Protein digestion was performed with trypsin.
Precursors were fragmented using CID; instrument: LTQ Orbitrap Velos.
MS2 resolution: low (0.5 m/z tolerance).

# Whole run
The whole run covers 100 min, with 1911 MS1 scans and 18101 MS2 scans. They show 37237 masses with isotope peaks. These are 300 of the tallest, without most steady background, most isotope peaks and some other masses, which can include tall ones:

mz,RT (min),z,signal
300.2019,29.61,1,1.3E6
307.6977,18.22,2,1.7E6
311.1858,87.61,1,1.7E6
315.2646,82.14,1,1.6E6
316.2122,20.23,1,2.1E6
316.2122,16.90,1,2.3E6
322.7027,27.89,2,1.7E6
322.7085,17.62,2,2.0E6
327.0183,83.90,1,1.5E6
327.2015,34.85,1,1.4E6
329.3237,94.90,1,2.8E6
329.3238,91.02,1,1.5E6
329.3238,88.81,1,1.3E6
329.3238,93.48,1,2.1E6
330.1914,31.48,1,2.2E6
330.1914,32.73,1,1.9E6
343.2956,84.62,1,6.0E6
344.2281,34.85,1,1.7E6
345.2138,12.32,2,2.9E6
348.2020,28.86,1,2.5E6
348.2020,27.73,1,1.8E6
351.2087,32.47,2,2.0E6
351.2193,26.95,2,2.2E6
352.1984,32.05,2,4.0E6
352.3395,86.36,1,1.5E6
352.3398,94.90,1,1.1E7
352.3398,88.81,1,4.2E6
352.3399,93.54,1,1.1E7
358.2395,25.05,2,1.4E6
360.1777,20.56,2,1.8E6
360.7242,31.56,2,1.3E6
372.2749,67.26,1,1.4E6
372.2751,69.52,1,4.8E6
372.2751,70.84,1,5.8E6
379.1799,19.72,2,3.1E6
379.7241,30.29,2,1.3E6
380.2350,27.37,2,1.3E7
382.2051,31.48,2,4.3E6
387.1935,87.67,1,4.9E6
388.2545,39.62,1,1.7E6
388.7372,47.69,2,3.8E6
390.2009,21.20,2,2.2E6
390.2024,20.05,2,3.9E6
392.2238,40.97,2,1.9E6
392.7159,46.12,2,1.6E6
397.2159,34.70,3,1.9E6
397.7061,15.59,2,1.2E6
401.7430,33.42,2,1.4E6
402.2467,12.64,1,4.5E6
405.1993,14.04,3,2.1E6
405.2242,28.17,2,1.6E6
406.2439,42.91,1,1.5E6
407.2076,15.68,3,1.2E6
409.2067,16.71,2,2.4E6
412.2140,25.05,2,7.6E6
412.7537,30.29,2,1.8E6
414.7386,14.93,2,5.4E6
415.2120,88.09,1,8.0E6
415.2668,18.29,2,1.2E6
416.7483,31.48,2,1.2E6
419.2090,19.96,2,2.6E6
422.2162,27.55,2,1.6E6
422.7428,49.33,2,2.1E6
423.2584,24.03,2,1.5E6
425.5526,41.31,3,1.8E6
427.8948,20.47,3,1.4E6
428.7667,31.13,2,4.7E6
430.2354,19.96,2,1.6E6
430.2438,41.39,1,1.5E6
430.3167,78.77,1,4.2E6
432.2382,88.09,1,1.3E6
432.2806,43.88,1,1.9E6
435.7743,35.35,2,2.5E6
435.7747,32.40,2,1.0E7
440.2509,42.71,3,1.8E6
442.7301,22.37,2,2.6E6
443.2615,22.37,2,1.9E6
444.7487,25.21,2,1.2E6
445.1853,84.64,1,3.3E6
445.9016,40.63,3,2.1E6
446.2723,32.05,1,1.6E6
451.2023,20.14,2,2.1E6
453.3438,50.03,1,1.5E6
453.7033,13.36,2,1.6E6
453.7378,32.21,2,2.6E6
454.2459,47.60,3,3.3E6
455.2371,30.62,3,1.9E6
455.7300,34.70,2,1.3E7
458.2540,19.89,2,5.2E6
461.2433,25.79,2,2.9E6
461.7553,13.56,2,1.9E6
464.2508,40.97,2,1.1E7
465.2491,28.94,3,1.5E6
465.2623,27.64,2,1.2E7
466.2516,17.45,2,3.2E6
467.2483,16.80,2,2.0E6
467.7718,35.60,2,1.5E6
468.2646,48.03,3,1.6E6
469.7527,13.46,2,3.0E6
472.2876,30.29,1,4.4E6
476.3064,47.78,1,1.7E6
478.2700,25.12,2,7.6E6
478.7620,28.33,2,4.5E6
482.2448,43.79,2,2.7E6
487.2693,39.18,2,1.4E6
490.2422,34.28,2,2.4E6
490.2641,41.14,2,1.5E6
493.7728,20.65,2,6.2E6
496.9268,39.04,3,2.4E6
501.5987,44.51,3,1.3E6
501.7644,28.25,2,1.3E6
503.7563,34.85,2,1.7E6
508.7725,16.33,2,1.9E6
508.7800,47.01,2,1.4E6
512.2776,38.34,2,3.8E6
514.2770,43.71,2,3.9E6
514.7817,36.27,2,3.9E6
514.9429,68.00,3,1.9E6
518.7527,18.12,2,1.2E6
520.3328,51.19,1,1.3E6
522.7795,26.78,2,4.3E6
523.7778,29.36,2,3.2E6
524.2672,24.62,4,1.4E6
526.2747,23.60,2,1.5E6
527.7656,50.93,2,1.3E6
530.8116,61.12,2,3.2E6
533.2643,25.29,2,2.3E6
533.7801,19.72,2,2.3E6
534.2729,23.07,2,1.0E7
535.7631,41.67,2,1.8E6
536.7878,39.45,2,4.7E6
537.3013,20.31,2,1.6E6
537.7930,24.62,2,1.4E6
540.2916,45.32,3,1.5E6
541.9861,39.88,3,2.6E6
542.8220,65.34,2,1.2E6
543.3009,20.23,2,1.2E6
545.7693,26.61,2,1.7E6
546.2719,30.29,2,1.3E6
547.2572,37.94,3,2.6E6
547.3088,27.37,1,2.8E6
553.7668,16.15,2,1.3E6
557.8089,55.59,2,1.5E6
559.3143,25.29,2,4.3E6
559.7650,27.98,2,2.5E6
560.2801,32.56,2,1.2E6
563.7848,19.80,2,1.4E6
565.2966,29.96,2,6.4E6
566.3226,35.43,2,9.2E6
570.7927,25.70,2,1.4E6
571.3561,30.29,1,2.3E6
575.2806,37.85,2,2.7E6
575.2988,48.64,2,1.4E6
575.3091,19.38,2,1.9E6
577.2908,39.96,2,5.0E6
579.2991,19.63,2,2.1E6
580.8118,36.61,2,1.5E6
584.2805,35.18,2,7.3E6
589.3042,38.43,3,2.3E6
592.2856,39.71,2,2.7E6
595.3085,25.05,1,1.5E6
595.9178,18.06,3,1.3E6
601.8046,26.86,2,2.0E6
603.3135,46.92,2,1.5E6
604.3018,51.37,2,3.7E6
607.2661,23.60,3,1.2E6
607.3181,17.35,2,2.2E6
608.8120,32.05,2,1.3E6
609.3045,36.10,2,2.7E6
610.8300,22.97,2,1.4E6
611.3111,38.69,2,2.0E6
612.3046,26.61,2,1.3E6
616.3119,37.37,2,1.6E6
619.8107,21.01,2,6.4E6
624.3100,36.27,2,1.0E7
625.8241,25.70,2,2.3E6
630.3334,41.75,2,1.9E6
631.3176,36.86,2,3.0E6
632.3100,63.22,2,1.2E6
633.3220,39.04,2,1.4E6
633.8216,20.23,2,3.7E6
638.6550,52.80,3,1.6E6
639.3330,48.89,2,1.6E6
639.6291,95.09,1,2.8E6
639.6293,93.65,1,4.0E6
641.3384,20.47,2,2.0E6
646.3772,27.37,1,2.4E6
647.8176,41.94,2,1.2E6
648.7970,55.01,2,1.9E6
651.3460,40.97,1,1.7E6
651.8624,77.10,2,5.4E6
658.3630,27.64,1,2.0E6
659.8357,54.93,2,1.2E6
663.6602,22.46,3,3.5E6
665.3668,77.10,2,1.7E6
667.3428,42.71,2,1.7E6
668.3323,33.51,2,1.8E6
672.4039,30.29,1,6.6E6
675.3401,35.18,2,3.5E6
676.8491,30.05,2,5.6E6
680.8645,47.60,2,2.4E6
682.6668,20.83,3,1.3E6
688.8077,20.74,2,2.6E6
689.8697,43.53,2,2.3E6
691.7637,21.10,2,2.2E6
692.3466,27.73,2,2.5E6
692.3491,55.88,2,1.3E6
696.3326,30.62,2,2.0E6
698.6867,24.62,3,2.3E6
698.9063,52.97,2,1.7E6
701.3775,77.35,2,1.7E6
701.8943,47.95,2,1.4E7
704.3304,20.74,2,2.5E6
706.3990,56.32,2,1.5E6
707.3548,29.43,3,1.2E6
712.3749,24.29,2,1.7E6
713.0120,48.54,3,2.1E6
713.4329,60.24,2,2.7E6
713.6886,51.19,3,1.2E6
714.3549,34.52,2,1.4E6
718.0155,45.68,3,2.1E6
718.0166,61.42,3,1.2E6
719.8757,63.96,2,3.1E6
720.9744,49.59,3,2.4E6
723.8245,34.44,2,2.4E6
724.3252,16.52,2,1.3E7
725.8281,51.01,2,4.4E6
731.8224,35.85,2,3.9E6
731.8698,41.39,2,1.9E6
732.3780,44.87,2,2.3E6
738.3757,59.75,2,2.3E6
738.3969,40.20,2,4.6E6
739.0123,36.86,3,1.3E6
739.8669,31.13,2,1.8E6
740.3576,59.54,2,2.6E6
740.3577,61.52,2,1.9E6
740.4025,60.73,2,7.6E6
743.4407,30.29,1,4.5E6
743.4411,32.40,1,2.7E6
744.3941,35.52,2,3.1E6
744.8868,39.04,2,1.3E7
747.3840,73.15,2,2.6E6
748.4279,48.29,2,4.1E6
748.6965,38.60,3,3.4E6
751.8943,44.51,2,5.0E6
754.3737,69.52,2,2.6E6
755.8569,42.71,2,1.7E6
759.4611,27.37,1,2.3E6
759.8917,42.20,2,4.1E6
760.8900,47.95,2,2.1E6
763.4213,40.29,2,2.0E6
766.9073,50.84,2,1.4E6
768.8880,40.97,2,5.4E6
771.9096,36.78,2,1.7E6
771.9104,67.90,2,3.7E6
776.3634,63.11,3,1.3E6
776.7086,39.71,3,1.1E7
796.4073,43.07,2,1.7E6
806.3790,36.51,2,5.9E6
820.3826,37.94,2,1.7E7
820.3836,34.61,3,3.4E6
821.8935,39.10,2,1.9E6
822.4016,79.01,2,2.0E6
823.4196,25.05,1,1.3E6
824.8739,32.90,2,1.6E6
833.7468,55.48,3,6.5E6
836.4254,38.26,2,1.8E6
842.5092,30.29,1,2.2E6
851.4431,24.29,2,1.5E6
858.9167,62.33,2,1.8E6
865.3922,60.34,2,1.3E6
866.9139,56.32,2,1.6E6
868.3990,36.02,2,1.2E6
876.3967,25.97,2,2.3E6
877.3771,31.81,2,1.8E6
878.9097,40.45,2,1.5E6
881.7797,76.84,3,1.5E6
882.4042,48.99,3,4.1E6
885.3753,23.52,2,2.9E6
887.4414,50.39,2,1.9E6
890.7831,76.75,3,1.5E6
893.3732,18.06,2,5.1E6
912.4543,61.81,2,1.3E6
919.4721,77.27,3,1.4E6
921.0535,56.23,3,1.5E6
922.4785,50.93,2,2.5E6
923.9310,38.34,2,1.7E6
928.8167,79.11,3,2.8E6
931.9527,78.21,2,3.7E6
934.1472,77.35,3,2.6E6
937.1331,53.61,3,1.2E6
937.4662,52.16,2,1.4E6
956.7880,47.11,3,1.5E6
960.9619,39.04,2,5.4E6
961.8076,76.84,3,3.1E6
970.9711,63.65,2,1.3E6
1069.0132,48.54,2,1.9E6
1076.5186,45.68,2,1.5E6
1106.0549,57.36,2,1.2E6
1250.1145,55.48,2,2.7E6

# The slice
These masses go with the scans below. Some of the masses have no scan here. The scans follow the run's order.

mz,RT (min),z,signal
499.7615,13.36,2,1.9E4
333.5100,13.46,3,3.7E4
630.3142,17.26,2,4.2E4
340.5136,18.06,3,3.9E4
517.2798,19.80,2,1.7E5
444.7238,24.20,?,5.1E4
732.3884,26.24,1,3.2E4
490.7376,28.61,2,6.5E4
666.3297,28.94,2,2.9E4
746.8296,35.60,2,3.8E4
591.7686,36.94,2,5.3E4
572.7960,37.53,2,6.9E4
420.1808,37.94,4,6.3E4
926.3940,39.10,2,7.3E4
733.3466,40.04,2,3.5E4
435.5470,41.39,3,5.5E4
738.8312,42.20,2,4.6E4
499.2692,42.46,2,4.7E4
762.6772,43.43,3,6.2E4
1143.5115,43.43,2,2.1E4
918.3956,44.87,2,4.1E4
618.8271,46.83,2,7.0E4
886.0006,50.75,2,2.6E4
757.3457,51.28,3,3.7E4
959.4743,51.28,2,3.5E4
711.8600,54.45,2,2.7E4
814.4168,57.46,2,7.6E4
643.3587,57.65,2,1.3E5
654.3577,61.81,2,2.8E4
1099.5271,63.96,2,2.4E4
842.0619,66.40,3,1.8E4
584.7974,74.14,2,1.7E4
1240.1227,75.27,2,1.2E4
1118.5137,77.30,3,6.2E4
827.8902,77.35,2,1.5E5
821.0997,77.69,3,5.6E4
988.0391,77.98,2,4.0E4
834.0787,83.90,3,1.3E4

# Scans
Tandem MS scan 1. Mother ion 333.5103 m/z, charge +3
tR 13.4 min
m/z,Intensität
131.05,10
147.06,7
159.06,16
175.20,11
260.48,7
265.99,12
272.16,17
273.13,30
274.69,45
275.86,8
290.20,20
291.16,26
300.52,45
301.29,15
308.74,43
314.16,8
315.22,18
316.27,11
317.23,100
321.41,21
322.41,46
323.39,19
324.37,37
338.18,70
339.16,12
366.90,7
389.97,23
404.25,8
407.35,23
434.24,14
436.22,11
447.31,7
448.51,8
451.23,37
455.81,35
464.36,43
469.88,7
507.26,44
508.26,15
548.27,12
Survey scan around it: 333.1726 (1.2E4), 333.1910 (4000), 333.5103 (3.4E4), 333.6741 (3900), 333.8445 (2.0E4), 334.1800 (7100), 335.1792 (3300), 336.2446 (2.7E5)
Ions assigned: 175.20 -> y1 +R | 338.18 -> y2 +Y | 407.35 -> y6++ | 272.16 -> y6+++ | 464.36 -> y7++ +N | 274.69 -> y4++ or b5++ | 434.24 -> y3-NH3 or b4-NH3 | 451.23 -> y3 or b4 | 548.27 -> b5 or y4
Best hit: ANHQPLYR
Conf.: almost certain

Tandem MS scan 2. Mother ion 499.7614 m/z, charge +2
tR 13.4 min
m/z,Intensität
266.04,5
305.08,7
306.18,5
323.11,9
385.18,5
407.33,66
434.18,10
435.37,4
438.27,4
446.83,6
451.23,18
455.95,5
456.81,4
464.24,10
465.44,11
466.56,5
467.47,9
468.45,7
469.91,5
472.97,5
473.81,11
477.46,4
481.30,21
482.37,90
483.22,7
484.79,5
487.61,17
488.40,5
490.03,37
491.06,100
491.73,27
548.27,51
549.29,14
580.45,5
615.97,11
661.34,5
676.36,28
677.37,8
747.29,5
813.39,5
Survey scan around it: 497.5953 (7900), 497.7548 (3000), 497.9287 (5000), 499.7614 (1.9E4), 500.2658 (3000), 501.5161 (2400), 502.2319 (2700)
Ions assigned: 548.27 -> y4 | 676.36 -> y5 +Q | 813.39 -> y6 +H | 407.33 -> y6++ | 464.24 -> y7++ +N | 323.11 -> b3 +ANH | 661.34 -> b6 +QPL | 305.08 -> b3-H2O | 434.18 -> b4-NH3 or y3-NH3 | 451.23 -> y3 or b4 | 491.06 -> precursor-H2O++ | 491.73 -> precursor-NH3++ | 549.29 -> y4 13C | 677.37 -> y5 13C
Best hit: ANHQPLYR
Conf.: almost certain

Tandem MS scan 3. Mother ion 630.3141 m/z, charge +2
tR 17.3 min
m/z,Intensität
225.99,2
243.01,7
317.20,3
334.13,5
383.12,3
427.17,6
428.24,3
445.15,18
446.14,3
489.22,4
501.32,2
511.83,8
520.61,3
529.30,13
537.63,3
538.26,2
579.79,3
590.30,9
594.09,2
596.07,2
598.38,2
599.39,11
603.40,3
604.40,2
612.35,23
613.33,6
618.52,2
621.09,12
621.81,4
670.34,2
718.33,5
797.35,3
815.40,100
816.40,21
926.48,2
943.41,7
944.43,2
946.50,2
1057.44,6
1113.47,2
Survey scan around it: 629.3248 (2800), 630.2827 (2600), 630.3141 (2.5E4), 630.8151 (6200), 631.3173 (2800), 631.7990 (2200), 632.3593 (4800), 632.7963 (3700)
Ions assigned: 489.22 -> y5 | 590.30 -> y6 +T | 718.33 -> y8 +GA | 815.40 -> y9 +P | 1057.44 -> y11 +NQ | 529.30 -> y11++ | 579.79 -> y12++ +T | 445.15 -> b4 | 599.39 -> b6 +PG | 670.34 -> b7 +A | 1113.47 -> b12 | 797.35 -> y9-H2O | 427.17 -> b4-H2O | 621.09 -> precursor-H2O++ | 446.14 -> b4 13C | 816.40 -> y9 13C
Best hit: TTNQPGATGDGLK
Conf.: more likely than not
Runners-up: TTNQPGATGDGIK (less likely)
The I/L forms fit the peaks equally well.

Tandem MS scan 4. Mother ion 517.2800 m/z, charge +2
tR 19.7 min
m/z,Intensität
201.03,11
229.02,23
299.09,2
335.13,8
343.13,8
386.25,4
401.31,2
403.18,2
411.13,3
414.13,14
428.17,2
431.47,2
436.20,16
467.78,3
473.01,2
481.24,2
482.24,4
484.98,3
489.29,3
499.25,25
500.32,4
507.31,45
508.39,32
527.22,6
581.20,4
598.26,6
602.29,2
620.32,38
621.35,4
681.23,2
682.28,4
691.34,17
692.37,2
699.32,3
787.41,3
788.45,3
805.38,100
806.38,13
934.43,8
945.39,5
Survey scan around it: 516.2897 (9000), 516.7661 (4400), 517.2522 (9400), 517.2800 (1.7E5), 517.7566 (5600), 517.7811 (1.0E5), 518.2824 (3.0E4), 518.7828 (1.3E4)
Ions assigned: 335.13 -> y3 +STK | 436.20 -> y4 +T | 507.31 -> y5 +A | 620.32 -> y6 +L | 691.34 -> y7 +A | 805.38 -> y8 +N | 403.18 -> y8++ | 934.43 -> y9 +E | 467.78 -> y9++ | 229.02 -> b2 +VE | 343.13 -> b3 +N | 414.13 -> b4 +A | 527.22 -> b5 +L | 598.26 -> b6 +A | 699.32 -> b7 +T | 489.29 -> y5-H2O | 602.29 -> y6-H2O | 787.41 -> y8-H2O | 581.20 -> b6-NH3 | 681.23 -> b7-H2O | 682.28 -> b7-NH3 | 201.03 -> a2 | 386.25 -> a4 | 499.25 -> a5 | 621.35 -> y6 13C | 692.37 -> y7 13C | 806.38 -> y8 13C
Best hit: VENALATSTK
Conf.: almost certain

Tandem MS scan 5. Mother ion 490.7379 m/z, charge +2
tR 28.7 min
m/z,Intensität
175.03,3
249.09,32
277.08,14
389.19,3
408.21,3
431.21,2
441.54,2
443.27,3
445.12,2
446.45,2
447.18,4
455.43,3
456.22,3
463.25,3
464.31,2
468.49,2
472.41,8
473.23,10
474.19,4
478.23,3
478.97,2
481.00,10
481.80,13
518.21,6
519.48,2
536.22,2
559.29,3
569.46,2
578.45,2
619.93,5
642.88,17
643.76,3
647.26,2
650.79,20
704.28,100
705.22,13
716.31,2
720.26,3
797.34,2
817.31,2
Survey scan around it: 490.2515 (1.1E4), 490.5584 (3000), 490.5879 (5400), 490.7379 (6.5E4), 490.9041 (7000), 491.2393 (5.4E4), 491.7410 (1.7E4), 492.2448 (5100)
Ions assigned: 175.03 -> y1 +R | 389.19 -> y3 +VD | 518.21 -> y4 +E | 647.26 -> y5 +E | 704.28 -> y6 +G | 277.08 -> b2 +YI | 463.25 -> b4 +GE | 445.12 -> b4-H2O | 249.09 -> a2 | 481.80 -> precursor-H2O++ | 705.22 -> y6 13C
Best hit: YIGEEVDR
Conf.: highly likely

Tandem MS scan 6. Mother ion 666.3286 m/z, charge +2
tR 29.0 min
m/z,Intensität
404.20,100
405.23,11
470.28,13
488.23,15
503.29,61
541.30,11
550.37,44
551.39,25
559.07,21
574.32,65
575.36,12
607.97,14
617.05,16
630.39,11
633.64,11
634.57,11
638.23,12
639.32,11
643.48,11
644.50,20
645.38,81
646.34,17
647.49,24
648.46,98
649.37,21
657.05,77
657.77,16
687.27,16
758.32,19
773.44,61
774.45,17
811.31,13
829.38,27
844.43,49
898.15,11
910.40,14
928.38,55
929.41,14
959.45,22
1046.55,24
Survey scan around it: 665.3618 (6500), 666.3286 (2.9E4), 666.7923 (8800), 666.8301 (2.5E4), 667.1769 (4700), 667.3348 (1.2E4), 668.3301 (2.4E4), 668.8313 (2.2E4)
Ions assigned: 404.20 -> y3 +TQR | 503.29 -> y4 +V | 574.32 -> y5 +A | 645.38 -> y6 +A | 773.44 -> y7 +Q | 844.43 -> y8 +A | 959.45 -> y9 +D | 1046.55 -> y10 +S | 488.23 -> b5 | 687.27 -> b7 +AQ | 758.32 -> b8 +A | 829.38 -> b9 +A | 928.38 -> b10 +V | 541.30 -> b6-H2O | 811.31 -> b9-H2O | 910.40 -> b10-H2O | 657.05 -> precursor-H2O++ | 405.23 -> y3 13C | 575.36 -> y5 13C | 646.34 -> y6 13C | 774.45 -> y7 13C | 929.41 -> b10 13C
Best hit: IGDSDAQAAVTQR
Conf.: highly likely
Runners-up: VGESDAQAAVTQR (less likely)
More than one peptide fits the precursor and some of the fragments.

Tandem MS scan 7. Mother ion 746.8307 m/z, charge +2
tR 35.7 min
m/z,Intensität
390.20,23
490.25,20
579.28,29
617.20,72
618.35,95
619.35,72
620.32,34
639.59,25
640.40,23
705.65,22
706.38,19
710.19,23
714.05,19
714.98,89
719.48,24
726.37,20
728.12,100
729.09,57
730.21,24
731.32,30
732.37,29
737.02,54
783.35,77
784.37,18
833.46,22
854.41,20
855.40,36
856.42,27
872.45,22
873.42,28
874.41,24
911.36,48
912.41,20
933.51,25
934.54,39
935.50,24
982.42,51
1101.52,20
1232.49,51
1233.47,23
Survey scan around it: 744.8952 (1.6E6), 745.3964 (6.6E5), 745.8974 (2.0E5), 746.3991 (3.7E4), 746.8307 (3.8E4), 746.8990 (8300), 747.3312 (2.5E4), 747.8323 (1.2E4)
Ions assigned: 579.28 -> y4 | 726.37 -> y5 +F | 783.35 -> y6 +G | 911.36 -> y7 +Q | 982.42 -> y8 +A | 1232.49 -> y10 +SY | 617.20 -> y10++ | 710.19 -> b6 | 784.37 -> y6 13C | 912.41 -> y7 13C | 1233.47 -> y10 13C
Best hit: LM(+15.99)SYAQGFEQM(+15.99)R
Conf.: almost certain

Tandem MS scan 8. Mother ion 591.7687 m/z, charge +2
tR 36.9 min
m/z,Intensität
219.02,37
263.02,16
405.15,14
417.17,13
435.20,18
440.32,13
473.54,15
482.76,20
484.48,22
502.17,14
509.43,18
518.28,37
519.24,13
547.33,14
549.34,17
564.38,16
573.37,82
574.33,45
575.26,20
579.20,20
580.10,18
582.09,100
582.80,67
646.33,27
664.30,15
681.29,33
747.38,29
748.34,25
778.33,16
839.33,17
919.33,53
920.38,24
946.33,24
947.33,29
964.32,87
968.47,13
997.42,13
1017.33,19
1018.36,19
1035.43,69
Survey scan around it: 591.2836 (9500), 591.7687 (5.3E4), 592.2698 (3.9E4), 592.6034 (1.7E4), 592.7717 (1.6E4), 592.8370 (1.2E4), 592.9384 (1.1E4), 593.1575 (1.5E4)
Ions assigned: 219.02 -> y2 +AE | 405.15 -> y4 +SV | 519.24 -> y5 +N | 435.20 -> b4 | 549.34 -> b5 +N | 664.30 -> b6 +D | 778.33 -> b7 +N | 964.32 -> b9 +SV | 1035.43 -> b10 +A | 502.17 -> y5-NH3 | 417.17 -> b4-H2O | 646.33 -> b6-H2O | 946.33 -> b9-H2O | 947.33 -> b9-NH3 | 1017.33 -> b10-H2O | 582.80 -> precursor-H2O++
Best hit: VSTFNDNSVAE
Conf.: almost certain

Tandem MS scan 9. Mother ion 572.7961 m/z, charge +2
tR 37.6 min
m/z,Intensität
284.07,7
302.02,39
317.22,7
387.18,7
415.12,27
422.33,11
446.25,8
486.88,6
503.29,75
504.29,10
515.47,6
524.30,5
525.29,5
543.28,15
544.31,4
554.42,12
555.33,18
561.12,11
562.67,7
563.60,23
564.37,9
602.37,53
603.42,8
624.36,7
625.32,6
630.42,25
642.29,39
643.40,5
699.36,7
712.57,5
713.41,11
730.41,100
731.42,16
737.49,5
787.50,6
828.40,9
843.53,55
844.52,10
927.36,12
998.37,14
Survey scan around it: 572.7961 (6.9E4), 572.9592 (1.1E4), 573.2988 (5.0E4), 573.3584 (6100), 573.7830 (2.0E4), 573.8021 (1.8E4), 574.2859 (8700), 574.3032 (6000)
Ions assigned: 317.22 -> y3 +VAK | 446.25 -> y4 +E | 503.29 -> y5 +G | 602.37 -> y6 +V | 730.41 -> y7 +Q | 843.53 -> y8 +I | 422.33 -> y8++ | 486.88 -> y9++ +E | 515.47 -> y10++ +G | 302.02 -> b3 +DGE | 415.12 -> b4 +I | 543.28 -> b5 +Q | 642.29 -> b6 +V | 699.36 -> b7 +G | 828.40 -> b8 +E | 927.36 -> b9 +V | 998.37 -> b10 +A | 713.41 -> y7-NH3 | 284.07 -> b3-H2O | 624.36 -> b6-H2O | 387.18 -> a4 | 563.60 -> precursor-H2O++ | 504.29 -> y5 13C | 544.31 -> b5 13C | 603.42 -> y6 13C | 643.40 -> b6 13C | 731.42 -> y7 13C | 844.52 -> y8 13C
Best hit: DGEIQVGEVAK
Conf.: almost certain

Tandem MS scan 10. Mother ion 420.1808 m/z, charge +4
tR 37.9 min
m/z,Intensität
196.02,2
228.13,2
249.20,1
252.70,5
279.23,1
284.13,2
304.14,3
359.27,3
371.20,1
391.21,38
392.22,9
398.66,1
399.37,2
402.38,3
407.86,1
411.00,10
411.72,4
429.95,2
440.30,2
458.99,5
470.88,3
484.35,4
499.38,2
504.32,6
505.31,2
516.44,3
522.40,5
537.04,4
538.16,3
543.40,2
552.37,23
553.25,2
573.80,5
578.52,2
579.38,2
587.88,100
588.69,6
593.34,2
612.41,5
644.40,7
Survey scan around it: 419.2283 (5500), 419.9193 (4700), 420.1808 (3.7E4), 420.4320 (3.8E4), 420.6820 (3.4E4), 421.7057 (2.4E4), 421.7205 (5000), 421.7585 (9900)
Ions assigned: no assignments
Best hit: no peptide assigned

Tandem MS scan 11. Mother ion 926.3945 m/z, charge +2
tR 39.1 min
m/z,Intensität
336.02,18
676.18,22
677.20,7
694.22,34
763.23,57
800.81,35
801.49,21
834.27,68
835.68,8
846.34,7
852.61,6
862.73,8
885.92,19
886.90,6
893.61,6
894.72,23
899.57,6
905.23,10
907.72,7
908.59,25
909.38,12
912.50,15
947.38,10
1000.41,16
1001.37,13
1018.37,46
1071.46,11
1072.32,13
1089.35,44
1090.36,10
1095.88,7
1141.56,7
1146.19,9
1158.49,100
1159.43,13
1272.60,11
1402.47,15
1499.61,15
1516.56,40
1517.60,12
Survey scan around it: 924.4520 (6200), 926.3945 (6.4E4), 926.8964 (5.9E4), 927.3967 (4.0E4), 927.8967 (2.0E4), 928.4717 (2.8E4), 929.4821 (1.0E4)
Ions assigned: 336.02 -> y3 +PGY | 763.23 -> y7 | 834.27 -> y8 +A | 947.38 -> y9 +L | 1158.49 -> y11 +PN | 1272.60 -> y12 +N | 694.22 -> b6 | 905.23 -> b8 +PN | 1018.37 -> b9 +L | 1089.35 -> b10 +A | 1402.47 -> b13 +GQQ | 1516.56 -> b14 +N | 1141.56 -> y11-NH3 | 676.18 -> b6-H2O | 1000.41 -> b9-H2O | 1071.46 -> b10-H2O | 1072.32 -> b10-NH3 | 1499.61 -> b14-NH3 | 1090.36 -> b10 13C | 1159.43 -> y11 13C | 1517.60 -> b14 13C
Best hit: TEM(+15.99)DSNPNLAGQQNPGY
Conf.: almost certain

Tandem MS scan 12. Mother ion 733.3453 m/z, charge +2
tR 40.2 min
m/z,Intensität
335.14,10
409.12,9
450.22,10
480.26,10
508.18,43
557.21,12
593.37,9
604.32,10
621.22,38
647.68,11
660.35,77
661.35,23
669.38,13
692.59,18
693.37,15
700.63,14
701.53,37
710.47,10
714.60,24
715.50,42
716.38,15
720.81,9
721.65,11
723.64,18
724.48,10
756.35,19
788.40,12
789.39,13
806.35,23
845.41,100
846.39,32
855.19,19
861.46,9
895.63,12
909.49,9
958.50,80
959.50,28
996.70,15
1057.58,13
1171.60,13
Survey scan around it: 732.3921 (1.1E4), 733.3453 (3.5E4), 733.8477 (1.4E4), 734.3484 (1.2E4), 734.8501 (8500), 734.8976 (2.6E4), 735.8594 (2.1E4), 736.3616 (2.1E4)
Ions assigned: 335.14 -> y3 +GMK | 450.22 -> y4 +D | 660.35 -> y6 +PI | 788.40 -> y7 +Q | 845.41 -> y8 +G | 958.50 -> y9 +I | 1057.58 -> y10 +V | 1171.60 -> y11 +N | 409.12 -> b3 +M(+15.99)M(+15.99)N | 508.18 -> b4 +V | 621.22 -> b5 +I | 806.35 -> b7 +GQ | 604.32 -> b5-NH3 | 789.39 -> b7-NH3 | 593.37 -> a5 | 661.35 -> y6 13C | 846.39 -> y8 13C | 959.50 -> y9 13C
Best hit: M(+15.99)M(+15.99)NVIGQPIDGMK
Conf.: almost certain

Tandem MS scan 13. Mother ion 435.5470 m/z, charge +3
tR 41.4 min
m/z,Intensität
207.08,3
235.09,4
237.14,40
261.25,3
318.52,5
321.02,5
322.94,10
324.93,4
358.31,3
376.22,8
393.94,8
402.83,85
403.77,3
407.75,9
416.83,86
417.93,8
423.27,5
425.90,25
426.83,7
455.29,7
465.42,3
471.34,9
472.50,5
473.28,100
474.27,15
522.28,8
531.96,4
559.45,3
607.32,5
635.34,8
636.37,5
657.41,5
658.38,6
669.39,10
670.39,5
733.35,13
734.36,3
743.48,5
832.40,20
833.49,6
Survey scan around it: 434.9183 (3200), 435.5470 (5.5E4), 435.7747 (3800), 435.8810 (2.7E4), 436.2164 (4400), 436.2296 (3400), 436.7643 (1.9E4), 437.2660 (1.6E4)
Ions assigned: 261.25 -> y3 +GGK | 376.22 -> y4 +N(+0.98) | 473.28 -> y5 +P | 237.14 -> y5++ | 402.83 -> y11+++ | 522.28 -> b5 | 669.39 -> b6 +F | 832.40 -> b7 +Y | 416.83 -> b7++ | 465.42 -> b8++ +P | 455.29 -> y5-H2O | 407.75 -> b7-H2O++ | 474.27 -> y5 13C | 670.39 -> b6 13C | 833.49 -> b7 13C
Best hit: VGHLDFYPN(+0.98)GGK
Conf.: highly likely

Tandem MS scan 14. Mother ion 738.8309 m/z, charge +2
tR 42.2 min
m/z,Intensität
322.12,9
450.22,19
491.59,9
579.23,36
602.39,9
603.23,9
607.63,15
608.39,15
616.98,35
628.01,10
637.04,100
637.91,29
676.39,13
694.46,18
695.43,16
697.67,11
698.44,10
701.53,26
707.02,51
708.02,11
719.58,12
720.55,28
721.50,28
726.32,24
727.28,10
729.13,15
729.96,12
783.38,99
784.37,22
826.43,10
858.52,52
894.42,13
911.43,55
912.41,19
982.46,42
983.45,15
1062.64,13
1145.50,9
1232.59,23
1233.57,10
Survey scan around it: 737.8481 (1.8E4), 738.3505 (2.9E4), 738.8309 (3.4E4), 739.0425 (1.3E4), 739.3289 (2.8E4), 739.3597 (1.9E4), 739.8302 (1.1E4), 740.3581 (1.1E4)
Relative to scan 7, this peptide measures about 16.00 Da lighter. Shared peaks include scan 7's y4, y5, y6, y7, y8, y10 and y10++. Shifted by that mass: scan 7's b6 to 694.46.
Ions assigned: 322.12 -> y2 +M(+15.99)R | 450.22 -> y3 +Q | 579.23 -> y4 +E | 726.32 -> y5 +F | 783.38 -> y6 +G | 911.43 -> y7 +Q | 982.46 -> y8 +A | 1145.50 -> y9 +Y | 1232.59 -> y10 +S | 616.98 -> y10++ | 694.46 -> b6 | 894.42 -> y7-NH3 | 676.39 -> b6-H2O | 727.28 -> y5 13C | 784.37 -> y6 13C | 912.41 -> y7 13C | 983.45 -> y8 13C | 1233.57 -> y10 13C
Best hit: LMSYAQGFEQM(+15.99)R
Conf.: almost certain

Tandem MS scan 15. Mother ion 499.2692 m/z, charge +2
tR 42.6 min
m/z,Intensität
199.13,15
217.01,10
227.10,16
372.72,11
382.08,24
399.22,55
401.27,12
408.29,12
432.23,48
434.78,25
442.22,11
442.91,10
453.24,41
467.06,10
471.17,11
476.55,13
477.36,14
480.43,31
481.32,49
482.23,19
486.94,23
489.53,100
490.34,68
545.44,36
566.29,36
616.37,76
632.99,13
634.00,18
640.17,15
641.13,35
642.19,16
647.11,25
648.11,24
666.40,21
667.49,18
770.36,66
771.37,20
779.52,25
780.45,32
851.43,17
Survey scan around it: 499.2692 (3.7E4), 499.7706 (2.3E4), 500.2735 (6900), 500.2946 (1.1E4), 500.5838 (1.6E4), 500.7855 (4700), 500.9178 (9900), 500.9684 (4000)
Ions assigned: 432.23 -> y4 | 545.44 -> y5 +L | 616.37 -> y6 +A | 372.72 -> y7++ +Q | 408.29 -> y8++ +A | 382.08 -> b4 | 453.24 -> b5 +A | 566.29 -> b6 +L | 780.45 -> b8 +DV | 851.43 -> b9 +A
Best hit: (-17.03)-QAAQALDVAK
Conf.: almost certain

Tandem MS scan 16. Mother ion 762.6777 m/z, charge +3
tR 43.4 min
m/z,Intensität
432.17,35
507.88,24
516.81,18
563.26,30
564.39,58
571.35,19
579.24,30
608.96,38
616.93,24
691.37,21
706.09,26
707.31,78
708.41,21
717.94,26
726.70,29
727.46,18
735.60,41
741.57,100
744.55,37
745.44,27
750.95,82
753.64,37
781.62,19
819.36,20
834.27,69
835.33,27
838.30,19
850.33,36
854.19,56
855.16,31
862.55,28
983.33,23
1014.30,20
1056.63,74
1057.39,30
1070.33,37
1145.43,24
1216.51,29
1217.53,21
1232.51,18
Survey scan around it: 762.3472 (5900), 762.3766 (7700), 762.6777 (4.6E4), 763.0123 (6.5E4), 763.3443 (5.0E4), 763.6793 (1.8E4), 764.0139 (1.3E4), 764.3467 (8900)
Ions assigned: 432.17 -> y3 +QER | 579.24 -> y4 +M(+15.99) | 707.31 -> y6 +GA | 854.19 -> y7 +M(+15.99) | 983.33 -> y8 +E | 1070.33 -> y9 +S | 571.35 -> y10++ +A | 726.70 -> y13++ +PTL | 706.09 -> b7 | 834.27 -> b8 +Q | 516.81 -> b10++ +PT | 1145.43 -> b11 +L | 1216.51 -> b12 +A | 608.96 -> b12++ | 819.36 -> b16++ | 1056.63 -> b20++ | 717.94 -> y13-H2O++ | 1014.30 -> b10-H2O | 507.88 -> b10-H2O++ | 564.39 -> b11-H2O++ | 708.41 -> y6 13C | 835.33 -> b8 13C | 855.16 -> y7 13C | 1217.53 -> b12 13C
Best hit: MPSAVGYQPTLASEM(+15.99)GAM(+15.99)QER
Conf.: highly likely

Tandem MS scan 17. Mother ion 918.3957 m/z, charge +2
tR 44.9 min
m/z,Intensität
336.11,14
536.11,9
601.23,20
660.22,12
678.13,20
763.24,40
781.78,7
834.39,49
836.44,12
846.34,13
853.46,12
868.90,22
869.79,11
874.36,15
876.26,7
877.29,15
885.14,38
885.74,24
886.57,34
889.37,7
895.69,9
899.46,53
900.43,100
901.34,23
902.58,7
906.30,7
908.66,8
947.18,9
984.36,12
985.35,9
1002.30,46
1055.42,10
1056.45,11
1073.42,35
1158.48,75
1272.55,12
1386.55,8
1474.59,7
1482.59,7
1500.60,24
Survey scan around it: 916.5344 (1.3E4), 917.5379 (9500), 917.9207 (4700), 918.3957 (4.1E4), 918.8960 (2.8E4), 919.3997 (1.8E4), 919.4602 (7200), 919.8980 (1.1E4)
Relative to scan 11, the neutral mass is about 16.00 Da lighter. Recurring here: that scan's y3, y7, y8, y11 and y12. Shifted by that mass: that scan's b6 to 678.13, b8 to 889.37, b9 to 1002.30, b10 to 1073.42, b13 to 1386.55.
Ions assigned: 336.11 -> y3 +PGY | 763.24 -> y7 | 834.39 -> y8 +A | 1158.48 -> y11 +PNL | 1272.55 -> y12 +N | 1474.59 -> y14 +DS | 678.13 -> b6 | 889.37 -> b8 +PN | 1002.30 -> b9 +L | 1073.42 -> b10 +A | 1386.55 -> b13 +GQQ | 1500.60 -> b14 +N | 660.22 -> b6-H2O | 984.36 -> b9-H2O | 1055.42 -> b10-H2O | 1056.45 -> b10-NH3 | 1482.59 -> b14-H2O | 536.11 -> a5
Best hit: TEMDSNPNLAGQQNPGY
Conf.: almost certain

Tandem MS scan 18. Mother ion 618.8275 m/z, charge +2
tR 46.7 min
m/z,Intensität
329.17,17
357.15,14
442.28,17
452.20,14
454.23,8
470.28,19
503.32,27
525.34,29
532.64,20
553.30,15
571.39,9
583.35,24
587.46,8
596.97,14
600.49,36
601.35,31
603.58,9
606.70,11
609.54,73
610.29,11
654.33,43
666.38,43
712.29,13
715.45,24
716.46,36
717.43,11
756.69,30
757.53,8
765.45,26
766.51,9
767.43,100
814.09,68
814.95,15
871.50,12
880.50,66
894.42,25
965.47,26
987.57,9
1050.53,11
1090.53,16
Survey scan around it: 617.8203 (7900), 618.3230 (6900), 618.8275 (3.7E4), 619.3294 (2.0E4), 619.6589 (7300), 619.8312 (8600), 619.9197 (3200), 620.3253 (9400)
Ions assigned: 525.34 -> y4 | 654.33 -> y5 +E | 767.43 -> y6 +L | 880.50 -> y7 +I | 1050.53 -> y9 +GL | 357.15 -> b4 | 470.28 -> b5 +I | 583.35 -> b6 +L | 712.29 -> b7 +E | 1090.53 -> b10 +YNT | 452.20 -> b5-H2O | 329.17 -> a4 | 442.28 -> a5 | 609.54 -> precursor-H2O++
Best hit: GEGLILEYNTK
Conf.: almost certain

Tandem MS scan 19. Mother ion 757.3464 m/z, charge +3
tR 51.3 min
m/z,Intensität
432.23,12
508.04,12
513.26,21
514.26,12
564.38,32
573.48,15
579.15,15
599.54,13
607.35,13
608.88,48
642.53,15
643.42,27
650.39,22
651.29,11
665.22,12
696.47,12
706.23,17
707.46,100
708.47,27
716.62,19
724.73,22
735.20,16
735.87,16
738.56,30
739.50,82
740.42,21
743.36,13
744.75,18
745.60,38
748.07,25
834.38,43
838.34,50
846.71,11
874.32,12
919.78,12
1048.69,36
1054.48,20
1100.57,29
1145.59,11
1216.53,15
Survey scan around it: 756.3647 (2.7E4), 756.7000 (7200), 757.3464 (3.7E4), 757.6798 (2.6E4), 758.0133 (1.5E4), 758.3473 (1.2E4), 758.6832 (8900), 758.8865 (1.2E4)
Compared with scan 16, this peptide measures about 15.99 Da lighter. The peaks in common include scan 16's b7, b8, b11, b12, b12++, y3, y4 and y6. Moved by the same mass, divided by the ion's charge: that scan's b20++ to 1048.69, y7 to 838.34, y9 to 1054.48.
Ions assigned: 432.23 -> y3 +QER | 579.15 -> y4 +M(+15.99) | 650.39 -> y5 +A | 707.46 -> y6 +G | 838.34 -> y7 +M | 1054.48 -> y9 +SE | 706.23 -> b7 | 834.38 -> b8 +Q | 1145.59 -> b11 +PTL | 573.48 -> b11++ | 1216.53 -> b12 +A | 608.88 -> b12++ | 846.71 -> b17++ | 919.78 -> b18++ +M(+15.99) | 1048.69 -> b20++ +QE | 508.04 -> b10-H2O++ | 564.38 -> b11-H2O++ | 643.42 -> b13-H2O++ | 651.29 -> y5 13C | 708.47 -> y6 13C
Best hit: MPSAVGYQPTLASEMGAM(+15.99)QER
Conf.: highly likely

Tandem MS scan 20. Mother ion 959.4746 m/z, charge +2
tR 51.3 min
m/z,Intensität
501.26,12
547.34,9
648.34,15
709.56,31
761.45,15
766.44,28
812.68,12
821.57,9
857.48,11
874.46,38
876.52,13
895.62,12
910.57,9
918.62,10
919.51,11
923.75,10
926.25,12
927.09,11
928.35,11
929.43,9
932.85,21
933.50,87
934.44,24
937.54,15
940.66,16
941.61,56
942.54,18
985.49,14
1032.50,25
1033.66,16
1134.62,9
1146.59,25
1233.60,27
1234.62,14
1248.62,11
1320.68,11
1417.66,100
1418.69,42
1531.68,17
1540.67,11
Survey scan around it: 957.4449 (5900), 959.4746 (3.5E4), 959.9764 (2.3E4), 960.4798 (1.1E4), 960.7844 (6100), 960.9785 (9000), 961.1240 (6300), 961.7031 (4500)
Ions assigned: 547.34 -> y5 | 648.34 -> y6 +T | 761.45 -> y7 +L | 876.52 -> y8 +D | 933.50 -> y9 +G | 1032.50 -> y10 +V | 1146.59 -> y11 +N | 1233.60 -> y12 +S | 1320.68 -> y13 +S | 1417.66 -> y14 +P | 709.56 -> y14++ | 1531.68 -> y15 +N | 766.44 -> y15++ | 874.46 -> y17++ +SE | 501.26 -> b5 | 985.49 -> b10 | 934.44 -> y9 13C | 1033.66 -> y10 13C | 1234.62 -> y12 13C | 1418.69 -> y14 13C
Best hit: AVSENPSSNVGDLTESLAK
Conf.: almost certain

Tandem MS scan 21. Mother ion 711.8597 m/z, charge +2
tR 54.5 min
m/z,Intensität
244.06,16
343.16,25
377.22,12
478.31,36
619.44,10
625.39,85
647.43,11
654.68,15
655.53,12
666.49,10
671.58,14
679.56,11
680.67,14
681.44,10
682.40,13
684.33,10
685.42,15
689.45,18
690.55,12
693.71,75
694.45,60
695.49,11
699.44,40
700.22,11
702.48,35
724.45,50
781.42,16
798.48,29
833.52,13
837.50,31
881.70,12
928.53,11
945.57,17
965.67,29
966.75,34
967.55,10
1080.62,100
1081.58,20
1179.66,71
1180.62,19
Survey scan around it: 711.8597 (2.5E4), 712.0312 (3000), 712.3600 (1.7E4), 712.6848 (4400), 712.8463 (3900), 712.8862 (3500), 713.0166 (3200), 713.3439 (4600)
Ions assigned: 377.22 -> y3 +TEK | 478.31 -> y4 +T | 625.39 -> y5 +F | 724.45 -> y6 +V | 837.50 -> y7 +L | 965.67 -> y8 +Q | 1080.62 -> y9 +D | 1179.66 -> y10 +V | 244.06 -> b2 +NE | 343.16 -> b3 +V | 699.44 -> b6 +DQL | 798.48 -> b7 +V | 945.57 -> b8 +F | 682.40 -> b6-NH3 | 781.42 -> b7-NH3 | 928.53 -> b8-NH3 | 702.48 -> precursor-H2O++ | 1081.58 -> y9 13C | 1180.62 -> y10 13C
Best hit: NEVDQLVFTTEK
Conf.: almost certain

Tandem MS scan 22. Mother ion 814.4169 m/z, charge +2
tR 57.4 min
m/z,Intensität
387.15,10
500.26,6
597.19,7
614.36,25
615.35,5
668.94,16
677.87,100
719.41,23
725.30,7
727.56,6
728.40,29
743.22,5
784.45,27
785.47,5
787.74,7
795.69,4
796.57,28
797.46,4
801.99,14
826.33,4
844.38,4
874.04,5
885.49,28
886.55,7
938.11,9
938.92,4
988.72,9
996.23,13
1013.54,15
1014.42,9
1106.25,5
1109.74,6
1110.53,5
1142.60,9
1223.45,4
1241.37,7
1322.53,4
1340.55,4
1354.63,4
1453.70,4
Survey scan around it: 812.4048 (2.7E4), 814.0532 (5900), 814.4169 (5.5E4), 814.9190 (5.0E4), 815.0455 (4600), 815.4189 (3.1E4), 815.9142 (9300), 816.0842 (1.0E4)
Ions assigned: 387.15 -> y3 +VLR | 500.26 -> y4 +I | 614.36 -> y5 +N | 727.56 -> y6 +I | 784.45 -> y7 +G | 885.49 -> y8 +T | 1013.54 -> y9 +Q | 1142.60 -> y10 +E | 1354.63 -> y12 +PD | 677.87 -> y12++ | 728.40 -> y13++ +T | 743.22 -> b7 | 844.38 -> b8 +T | 1014.42 -> b10 +GI | 1241.37 -> b12 +NI | 1340.55 -> b13 +V | 1453.70 -> b14 +L | 668.94 -> y12-H2O++ | 719.41 -> y13-H2O++ | 597.19 -> b6-H2O | 725.30 -> b7-H2O | 826.33 -> b8-H2O | 996.23 -> b10-H2O | 1223.45 -> b12-H2O | 1322.53 -> b13-H2O | 615.35 -> y5 13C | 785.47 -> y7 13C | 886.55 -> y8 13C
Best hit: GDTPDEQTGINIVLR
Conf.: almost certain

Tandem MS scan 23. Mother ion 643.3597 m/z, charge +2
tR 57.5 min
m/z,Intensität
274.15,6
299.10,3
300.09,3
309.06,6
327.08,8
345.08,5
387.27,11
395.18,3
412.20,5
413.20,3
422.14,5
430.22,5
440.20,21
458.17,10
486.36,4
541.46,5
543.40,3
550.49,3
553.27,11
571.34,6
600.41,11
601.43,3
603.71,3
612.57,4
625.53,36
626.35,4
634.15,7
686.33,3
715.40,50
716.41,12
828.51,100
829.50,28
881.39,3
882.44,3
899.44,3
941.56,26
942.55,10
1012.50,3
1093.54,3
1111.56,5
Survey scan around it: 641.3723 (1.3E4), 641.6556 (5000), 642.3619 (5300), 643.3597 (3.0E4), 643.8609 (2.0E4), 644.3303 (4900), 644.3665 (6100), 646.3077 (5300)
Ions assigned: 274.15 -> y2 +VR | 387.27 -> y3 +I | 486.36 -> y4 +V | 600.41 -> y5 +N | 715.40 -> y6 +D | 828.51 -> y7 +I | 941.56 -> y8 +I | 550.49 -> y10++ +GT | 345.08 -> b4 | 458.17 -> b5 +I | 571.34 -> b6 +I | 686.33 -> b7 +D | 899.44 -> b9 +NV | 1012.50 -> b10 +I | 1111.56 -> b11 +V | 327.08 -> b4-H2O | 440.20 -> b5-H2O | 553.27 -> b6-H2O | 881.39 -> b9-H2O | 1093.54 -> b11-H2O | 430.22 -> a5 | 543.40 -> a6 | 601.43 -> y5 13C | 716.41 -> y6 13C | 829.50 -> y7 13C | 942.55 -> y8 13C
Best hit: ADGTIIDNVIVR
Conf.: almost certain

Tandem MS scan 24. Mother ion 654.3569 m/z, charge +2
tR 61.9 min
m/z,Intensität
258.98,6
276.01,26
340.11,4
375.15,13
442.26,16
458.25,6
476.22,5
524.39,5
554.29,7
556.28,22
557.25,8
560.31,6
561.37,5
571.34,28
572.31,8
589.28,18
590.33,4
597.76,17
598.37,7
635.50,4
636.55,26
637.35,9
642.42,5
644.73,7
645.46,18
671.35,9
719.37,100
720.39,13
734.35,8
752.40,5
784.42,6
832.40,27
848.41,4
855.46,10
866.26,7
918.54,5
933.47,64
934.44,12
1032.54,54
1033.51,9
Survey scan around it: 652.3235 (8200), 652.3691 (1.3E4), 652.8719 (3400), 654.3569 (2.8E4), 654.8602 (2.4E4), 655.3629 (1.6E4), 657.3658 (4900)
Ions assigned: 442.26 -> y4 | 556.28 -> y5 +N | 719.37 -> y6 +Y | 832.40 -> y7 +I | 933.47 -> y8 +T | 1032.54 -> y9 +V | 276.01 -> b2 +FQ | 375.15 -> b3 +V | 476.22 -> b4 +T | 589.28 -> b5 +I | 752.40 -> b6 +Y | 866.26 -> b7 +N | 258.98 -> b2-NH3 | 571.34 -> b5-H2O | 734.35 -> b6-H2O | 848.41 -> b7-H2O | 645.46 -> precursor-H2O++ | 557.25 -> y5 13C | 590.33 -> b5 13C | 720.39 -> y6 13C | 934.44 -> y8 13C | 1033.51 -> y9 13C
Best hit: FQVTIYNPLGR
Conf.: almost certain

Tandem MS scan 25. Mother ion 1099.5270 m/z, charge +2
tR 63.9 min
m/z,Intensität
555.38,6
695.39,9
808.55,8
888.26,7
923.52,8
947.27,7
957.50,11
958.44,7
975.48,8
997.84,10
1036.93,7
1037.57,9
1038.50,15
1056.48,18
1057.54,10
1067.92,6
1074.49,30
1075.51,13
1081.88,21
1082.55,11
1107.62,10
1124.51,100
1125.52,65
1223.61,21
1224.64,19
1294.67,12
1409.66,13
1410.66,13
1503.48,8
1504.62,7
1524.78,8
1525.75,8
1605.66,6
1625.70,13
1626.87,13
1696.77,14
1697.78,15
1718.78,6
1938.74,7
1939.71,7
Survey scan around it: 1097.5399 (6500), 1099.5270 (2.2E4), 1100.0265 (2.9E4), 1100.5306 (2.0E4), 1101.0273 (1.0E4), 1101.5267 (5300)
Ions assigned: 695.39 -> y6 | 808.55 -> y7 +L | 923.52 -> y8 +D | 1037.57 -> y9 +N | 1124.51 -> y10 +S | 1223.61 -> y11 +V | 1294.67 -> y12 +A | 1409.66 -> y13 +D | 1524.78 -> y14 +D | 1625.70 -> y15 +T | 1696.77 -> y16 +A | 975.48 -> b10 | 1074.49 -> b11 +V | 1718.78 -> b17 | 1938.74 -> b19 +GY | 555.38 -> b6-H2O | 957.50 -> b10-H2O | 1056.48 -> b11-H2O | 958.44 -> b10-H2O 13C | 1057.54 -> b11-H2O 13C | 1075.51 -> b11 13C | 1125.52 -> y10 13C | 1224.64 -> y11 13C | 1410.66 -> y13 13C | 1525.75 -> y14 13C | 1626.87 -> y15 13C | 1697.78 -> y16 13C | 1939.71 -> b19 13C
Best hit: SVTDVATDDAVSNDLTNGYLK
Conf.: almost certain

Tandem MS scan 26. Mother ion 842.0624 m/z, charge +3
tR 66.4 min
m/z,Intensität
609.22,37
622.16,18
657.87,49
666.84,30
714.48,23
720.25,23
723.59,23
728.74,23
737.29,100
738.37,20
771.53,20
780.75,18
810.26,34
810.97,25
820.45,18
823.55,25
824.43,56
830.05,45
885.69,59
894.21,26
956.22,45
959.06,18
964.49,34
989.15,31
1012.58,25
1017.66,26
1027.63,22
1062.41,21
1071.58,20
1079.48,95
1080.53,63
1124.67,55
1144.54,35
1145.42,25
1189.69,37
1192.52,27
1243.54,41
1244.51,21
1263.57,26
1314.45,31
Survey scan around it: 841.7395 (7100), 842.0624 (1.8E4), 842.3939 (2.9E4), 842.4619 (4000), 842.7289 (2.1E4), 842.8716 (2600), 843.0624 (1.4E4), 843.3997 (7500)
Ions assigned: 609.22 -> y5 | 737.29 -> y6 +Q | 964.49 -> y8 +QV | 1079.48 -> y9 +D | 1192.52 -> y10 +L | 1263.57 -> y11 +A | 1017.66 -> y18++ | 1124.67 -> y20++ +TL | 720.25 -> b6 | 666.84 -> b12++ | 723.59 -> b13++ +L | 780.75 -> b14++ +D | 1189.69 -> b21++ | 1062.41 -> y9-NH3 | 622.16 -> b11-H2O++ | 657.87 -> b12-H2O++ | 714.48 -> b13-H2O++ | 1071.58 -> b19-H2O++ | 738.37 -> y6 13C
Best hit: EM(+15.99)TLNDGHTFVALDQVQDEFAK
Conf.: almost certain

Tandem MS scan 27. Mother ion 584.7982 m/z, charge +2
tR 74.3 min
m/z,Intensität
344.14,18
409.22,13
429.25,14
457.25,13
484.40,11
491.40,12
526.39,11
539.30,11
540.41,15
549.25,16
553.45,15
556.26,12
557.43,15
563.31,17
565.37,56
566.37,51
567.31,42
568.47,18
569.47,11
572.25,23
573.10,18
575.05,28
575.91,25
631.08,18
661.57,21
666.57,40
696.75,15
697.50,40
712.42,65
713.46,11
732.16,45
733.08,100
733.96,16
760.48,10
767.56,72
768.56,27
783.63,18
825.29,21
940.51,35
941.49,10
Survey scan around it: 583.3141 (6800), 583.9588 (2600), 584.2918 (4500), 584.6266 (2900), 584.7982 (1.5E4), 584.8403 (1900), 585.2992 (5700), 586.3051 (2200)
Ions assigned: 409.22 -> y3 +DFK | 565.37 -> y5 +GV | 712.42 -> y6 +F | 940.51 -> y8 +DL | 344.14 -> b3 +LDD | 457.25 -> b4 +L | 760.48 -> b7 +FGV | 429.25 -> a4 | 713.46 -> y6 13C | 941.49 -> y8 13C
Best hit: LDDLFGVDFK
Conf.: almost certain

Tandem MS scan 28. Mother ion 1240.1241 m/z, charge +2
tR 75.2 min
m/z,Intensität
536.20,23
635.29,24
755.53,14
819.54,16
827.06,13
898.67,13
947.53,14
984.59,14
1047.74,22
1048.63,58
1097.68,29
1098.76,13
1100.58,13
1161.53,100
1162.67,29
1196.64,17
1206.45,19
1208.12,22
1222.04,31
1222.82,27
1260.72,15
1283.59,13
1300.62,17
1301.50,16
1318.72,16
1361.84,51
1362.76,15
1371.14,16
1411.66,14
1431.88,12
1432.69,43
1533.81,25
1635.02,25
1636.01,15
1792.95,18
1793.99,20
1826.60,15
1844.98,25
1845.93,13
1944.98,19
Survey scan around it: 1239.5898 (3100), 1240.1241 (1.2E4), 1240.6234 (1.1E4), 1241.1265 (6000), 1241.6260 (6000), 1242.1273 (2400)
Ions assigned: 536.20 -> y5 | 635.29 -> y6 +V | 819.54 -> y8 +AI | 947.53 -> y9 +Q | 1048.63 -> y10 +T | 1161.53 -> y11 +L | 1260.72 -> y12 +V | 1361.84 -> y13 +T | 1432.69 -> y14 +A | 1533.81 -> y15 +T | 1635.02 -> y16 +T | 1792.95 -> y18 +GT | 1047.74 -> b11 | 1318.72 -> b14 +ATV | 1431.88 -> b15 +L | 1844.98 -> b19 | 1100.58 -> b12-H2O | 1300.62 -> b14-H2O | 1162.67 -> y11 13C | 1301.50 -> b14-H2O 13C | 1362.76 -> y13 13C | 1636.01 -> y16 13C | 1793.99 -> y18 13C | 1845.93 -> b19 13C
Best hit: TNDIAGDGTTTATVLTQAIVNAGM(+15.99)K
Conf.: almost certain

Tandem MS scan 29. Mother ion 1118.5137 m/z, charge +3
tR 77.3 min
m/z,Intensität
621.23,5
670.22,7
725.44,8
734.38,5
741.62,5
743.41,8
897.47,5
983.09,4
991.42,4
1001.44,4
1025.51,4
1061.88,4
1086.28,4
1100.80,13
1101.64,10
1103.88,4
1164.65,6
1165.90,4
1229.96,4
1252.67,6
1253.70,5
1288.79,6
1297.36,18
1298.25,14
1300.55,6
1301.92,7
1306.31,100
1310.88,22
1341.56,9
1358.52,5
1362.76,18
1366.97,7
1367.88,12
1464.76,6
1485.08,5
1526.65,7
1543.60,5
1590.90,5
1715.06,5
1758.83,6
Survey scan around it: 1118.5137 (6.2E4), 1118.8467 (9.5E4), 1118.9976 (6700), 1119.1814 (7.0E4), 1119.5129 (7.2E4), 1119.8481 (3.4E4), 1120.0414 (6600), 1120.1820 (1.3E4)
Ions assigned: 621.23 -> y5 | 734.38 -> y6 +L | 897.47 -> y7 +Y | 1025.51 -> y8 +Q | 1252.67 -> y10 +LN | 741.62 -> y12++ +TQ | 1164.65 -> y19++ | 1306.31 -> y22++ +PDA | 1362.76 -> y23++ +I | 743.41 -> b7 | 1543.60 -> b14 | 1310.88 -> b23++ | 1464.76 -> y12-NH3 | 1297.36 -> y22-H2O++ | 725.44 -> b7-H2O | 1253.70 -> y10 13C
Best hit: NATVDEIPDAM(+15.99)IQEDVDTQLNQYLGNM(+15.99)QR
Conf.: highly likely

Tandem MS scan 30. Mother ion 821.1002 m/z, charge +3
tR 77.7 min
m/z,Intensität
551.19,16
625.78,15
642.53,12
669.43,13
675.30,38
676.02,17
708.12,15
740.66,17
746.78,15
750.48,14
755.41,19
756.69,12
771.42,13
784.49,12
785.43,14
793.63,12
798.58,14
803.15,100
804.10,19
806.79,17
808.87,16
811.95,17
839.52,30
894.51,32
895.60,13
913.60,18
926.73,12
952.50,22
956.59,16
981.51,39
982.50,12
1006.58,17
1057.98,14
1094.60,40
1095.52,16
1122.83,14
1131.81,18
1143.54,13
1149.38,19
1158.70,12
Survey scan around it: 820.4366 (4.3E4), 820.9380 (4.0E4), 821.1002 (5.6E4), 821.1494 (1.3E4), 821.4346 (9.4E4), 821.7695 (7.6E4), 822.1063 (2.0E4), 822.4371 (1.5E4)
Ions assigned: 551.19 -> y5 | 894.51 -> y8 +DDL | 981.51 -> y9 +S | 1094.60 -> y10 +I | 755.41 -> y15++ | 811.95 -> y16++ +L | 1131.81 -> y22++ | 669.43 -> b6 | 839.52 -> b8 +AV | 784.49 -> b16++ | 803.15 -> y16-H2O++ | 675.30 -> b14-H2O++ | 895.60 -> y8 13C | 982.50 -> y9 13C | 1095.52 -> y10 13C
Best hit: AQLQDIAVLTGGTVISDDLGM(+15.99)SLK
Conf.: highly likely

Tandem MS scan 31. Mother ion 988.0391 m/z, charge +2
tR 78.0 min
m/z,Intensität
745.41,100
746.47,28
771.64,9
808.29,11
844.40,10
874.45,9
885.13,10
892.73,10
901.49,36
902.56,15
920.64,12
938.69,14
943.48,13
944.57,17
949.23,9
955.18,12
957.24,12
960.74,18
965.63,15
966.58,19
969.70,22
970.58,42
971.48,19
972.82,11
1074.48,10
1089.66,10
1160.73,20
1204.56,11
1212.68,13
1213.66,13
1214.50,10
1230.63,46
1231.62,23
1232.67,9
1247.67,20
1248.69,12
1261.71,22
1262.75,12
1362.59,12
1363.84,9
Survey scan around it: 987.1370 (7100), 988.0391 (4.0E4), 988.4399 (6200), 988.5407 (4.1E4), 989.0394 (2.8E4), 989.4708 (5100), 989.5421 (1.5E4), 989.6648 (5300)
Ions assigned: 745.41 -> y7 | 844.40 -> y8 +V | 901.49 -> y9 +G | 1089.66 -> y11 +GM | 1204.56 -> y12 +D | 1261.71 -> y13 +G | 874.45 -> y17++ | 943.48 -> b9 | 1074.48 -> b10 +M | 1230.63 -> b12 +GV | 1212.68 -> b12-H2O | 1213.66 -> b12-NH3 | 746.47 -> y7 13C | 902.56 -> y9 13C | 1214.50 -> b12-NH3 13C | 1231.62 -> b12 13C | 1262.75 -> y13 13C
Best hit: NLILFLGDGMGVPTVTATR
Conf.: highly likely

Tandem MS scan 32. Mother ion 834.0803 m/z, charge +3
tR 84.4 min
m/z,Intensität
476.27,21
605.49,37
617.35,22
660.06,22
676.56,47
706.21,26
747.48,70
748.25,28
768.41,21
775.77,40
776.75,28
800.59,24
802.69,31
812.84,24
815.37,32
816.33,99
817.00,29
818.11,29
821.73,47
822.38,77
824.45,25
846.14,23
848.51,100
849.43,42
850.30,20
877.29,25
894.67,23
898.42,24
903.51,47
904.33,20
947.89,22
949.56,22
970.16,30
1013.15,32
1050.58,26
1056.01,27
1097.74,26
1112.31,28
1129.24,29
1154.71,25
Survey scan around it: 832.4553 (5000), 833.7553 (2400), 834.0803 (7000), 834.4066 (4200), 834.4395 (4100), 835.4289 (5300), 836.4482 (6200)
Ions assigned: no assignments
Best hit: no confident match

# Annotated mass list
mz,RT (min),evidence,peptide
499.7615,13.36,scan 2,ANHQPLYR
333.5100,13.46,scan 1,ANHQPLYR
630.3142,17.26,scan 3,TTNQPGATGDGLK (I or L uncertain)
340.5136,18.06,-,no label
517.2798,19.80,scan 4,VENALATSTK
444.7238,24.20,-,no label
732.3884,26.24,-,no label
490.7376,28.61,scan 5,YIGEEVDR
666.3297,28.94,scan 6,IGDSDAQAAVTQR
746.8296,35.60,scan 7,LM(+15.99)SYAQGFEQM(+15.99)R
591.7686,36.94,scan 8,VSTFNDNSVAE
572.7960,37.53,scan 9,DGEIQVGEVAK
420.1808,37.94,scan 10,no label
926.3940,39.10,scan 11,TEM(+15.99)DSNPNLAGQQNPGY
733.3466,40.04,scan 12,M(+15.99)M(+15.99)NVIGQPIDGMK
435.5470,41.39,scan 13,VGHLDFYPN(+0.98)GGK
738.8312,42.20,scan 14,LMSYAQGFEQM(+15.99)R
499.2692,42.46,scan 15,(-17.03)-QAAQALDVAK
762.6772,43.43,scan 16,MPSAVGYQPTLASEM(+15.99)GAM(+15.99)QER
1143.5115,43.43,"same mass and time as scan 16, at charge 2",MPSAVGYQPTLASEM(+15.99)GAM(+15.99)QER
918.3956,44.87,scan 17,TEMDSNPNLAGQQNPGY
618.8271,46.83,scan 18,GEGLILEYNTK
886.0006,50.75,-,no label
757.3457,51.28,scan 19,MPSAVGYQPTLASEMGAM(+15.99)QER
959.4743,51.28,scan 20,AVSENPSSNVGDLTESLAK
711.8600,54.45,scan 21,NEVDQLVFTTEK
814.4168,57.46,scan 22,GDTPDEQTGINIVLR
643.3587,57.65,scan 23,ADGTIIDNVIVR
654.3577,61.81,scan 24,FQVTIYNPLGR
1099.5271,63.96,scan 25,SVTDVATDDAVSNDLTNGYLK
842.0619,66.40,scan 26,EM(+15.99)TLNDGHTFVALDQVQDEFAK
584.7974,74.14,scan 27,LDDLFGVDFK
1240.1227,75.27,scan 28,TNDIAGDGTTTATVLTQAIVNAGM(+15.99)K
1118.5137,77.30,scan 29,NATVDEIPDAM(+15.99)IQEDVDTQLNQYLGNM(+15.99)QR
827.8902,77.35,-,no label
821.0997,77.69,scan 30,AQLQDIAVLTGGTVISDDLGM(+15.99)SLK
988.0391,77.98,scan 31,NLILFLGDGMGVPTVTATR
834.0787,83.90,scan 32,no label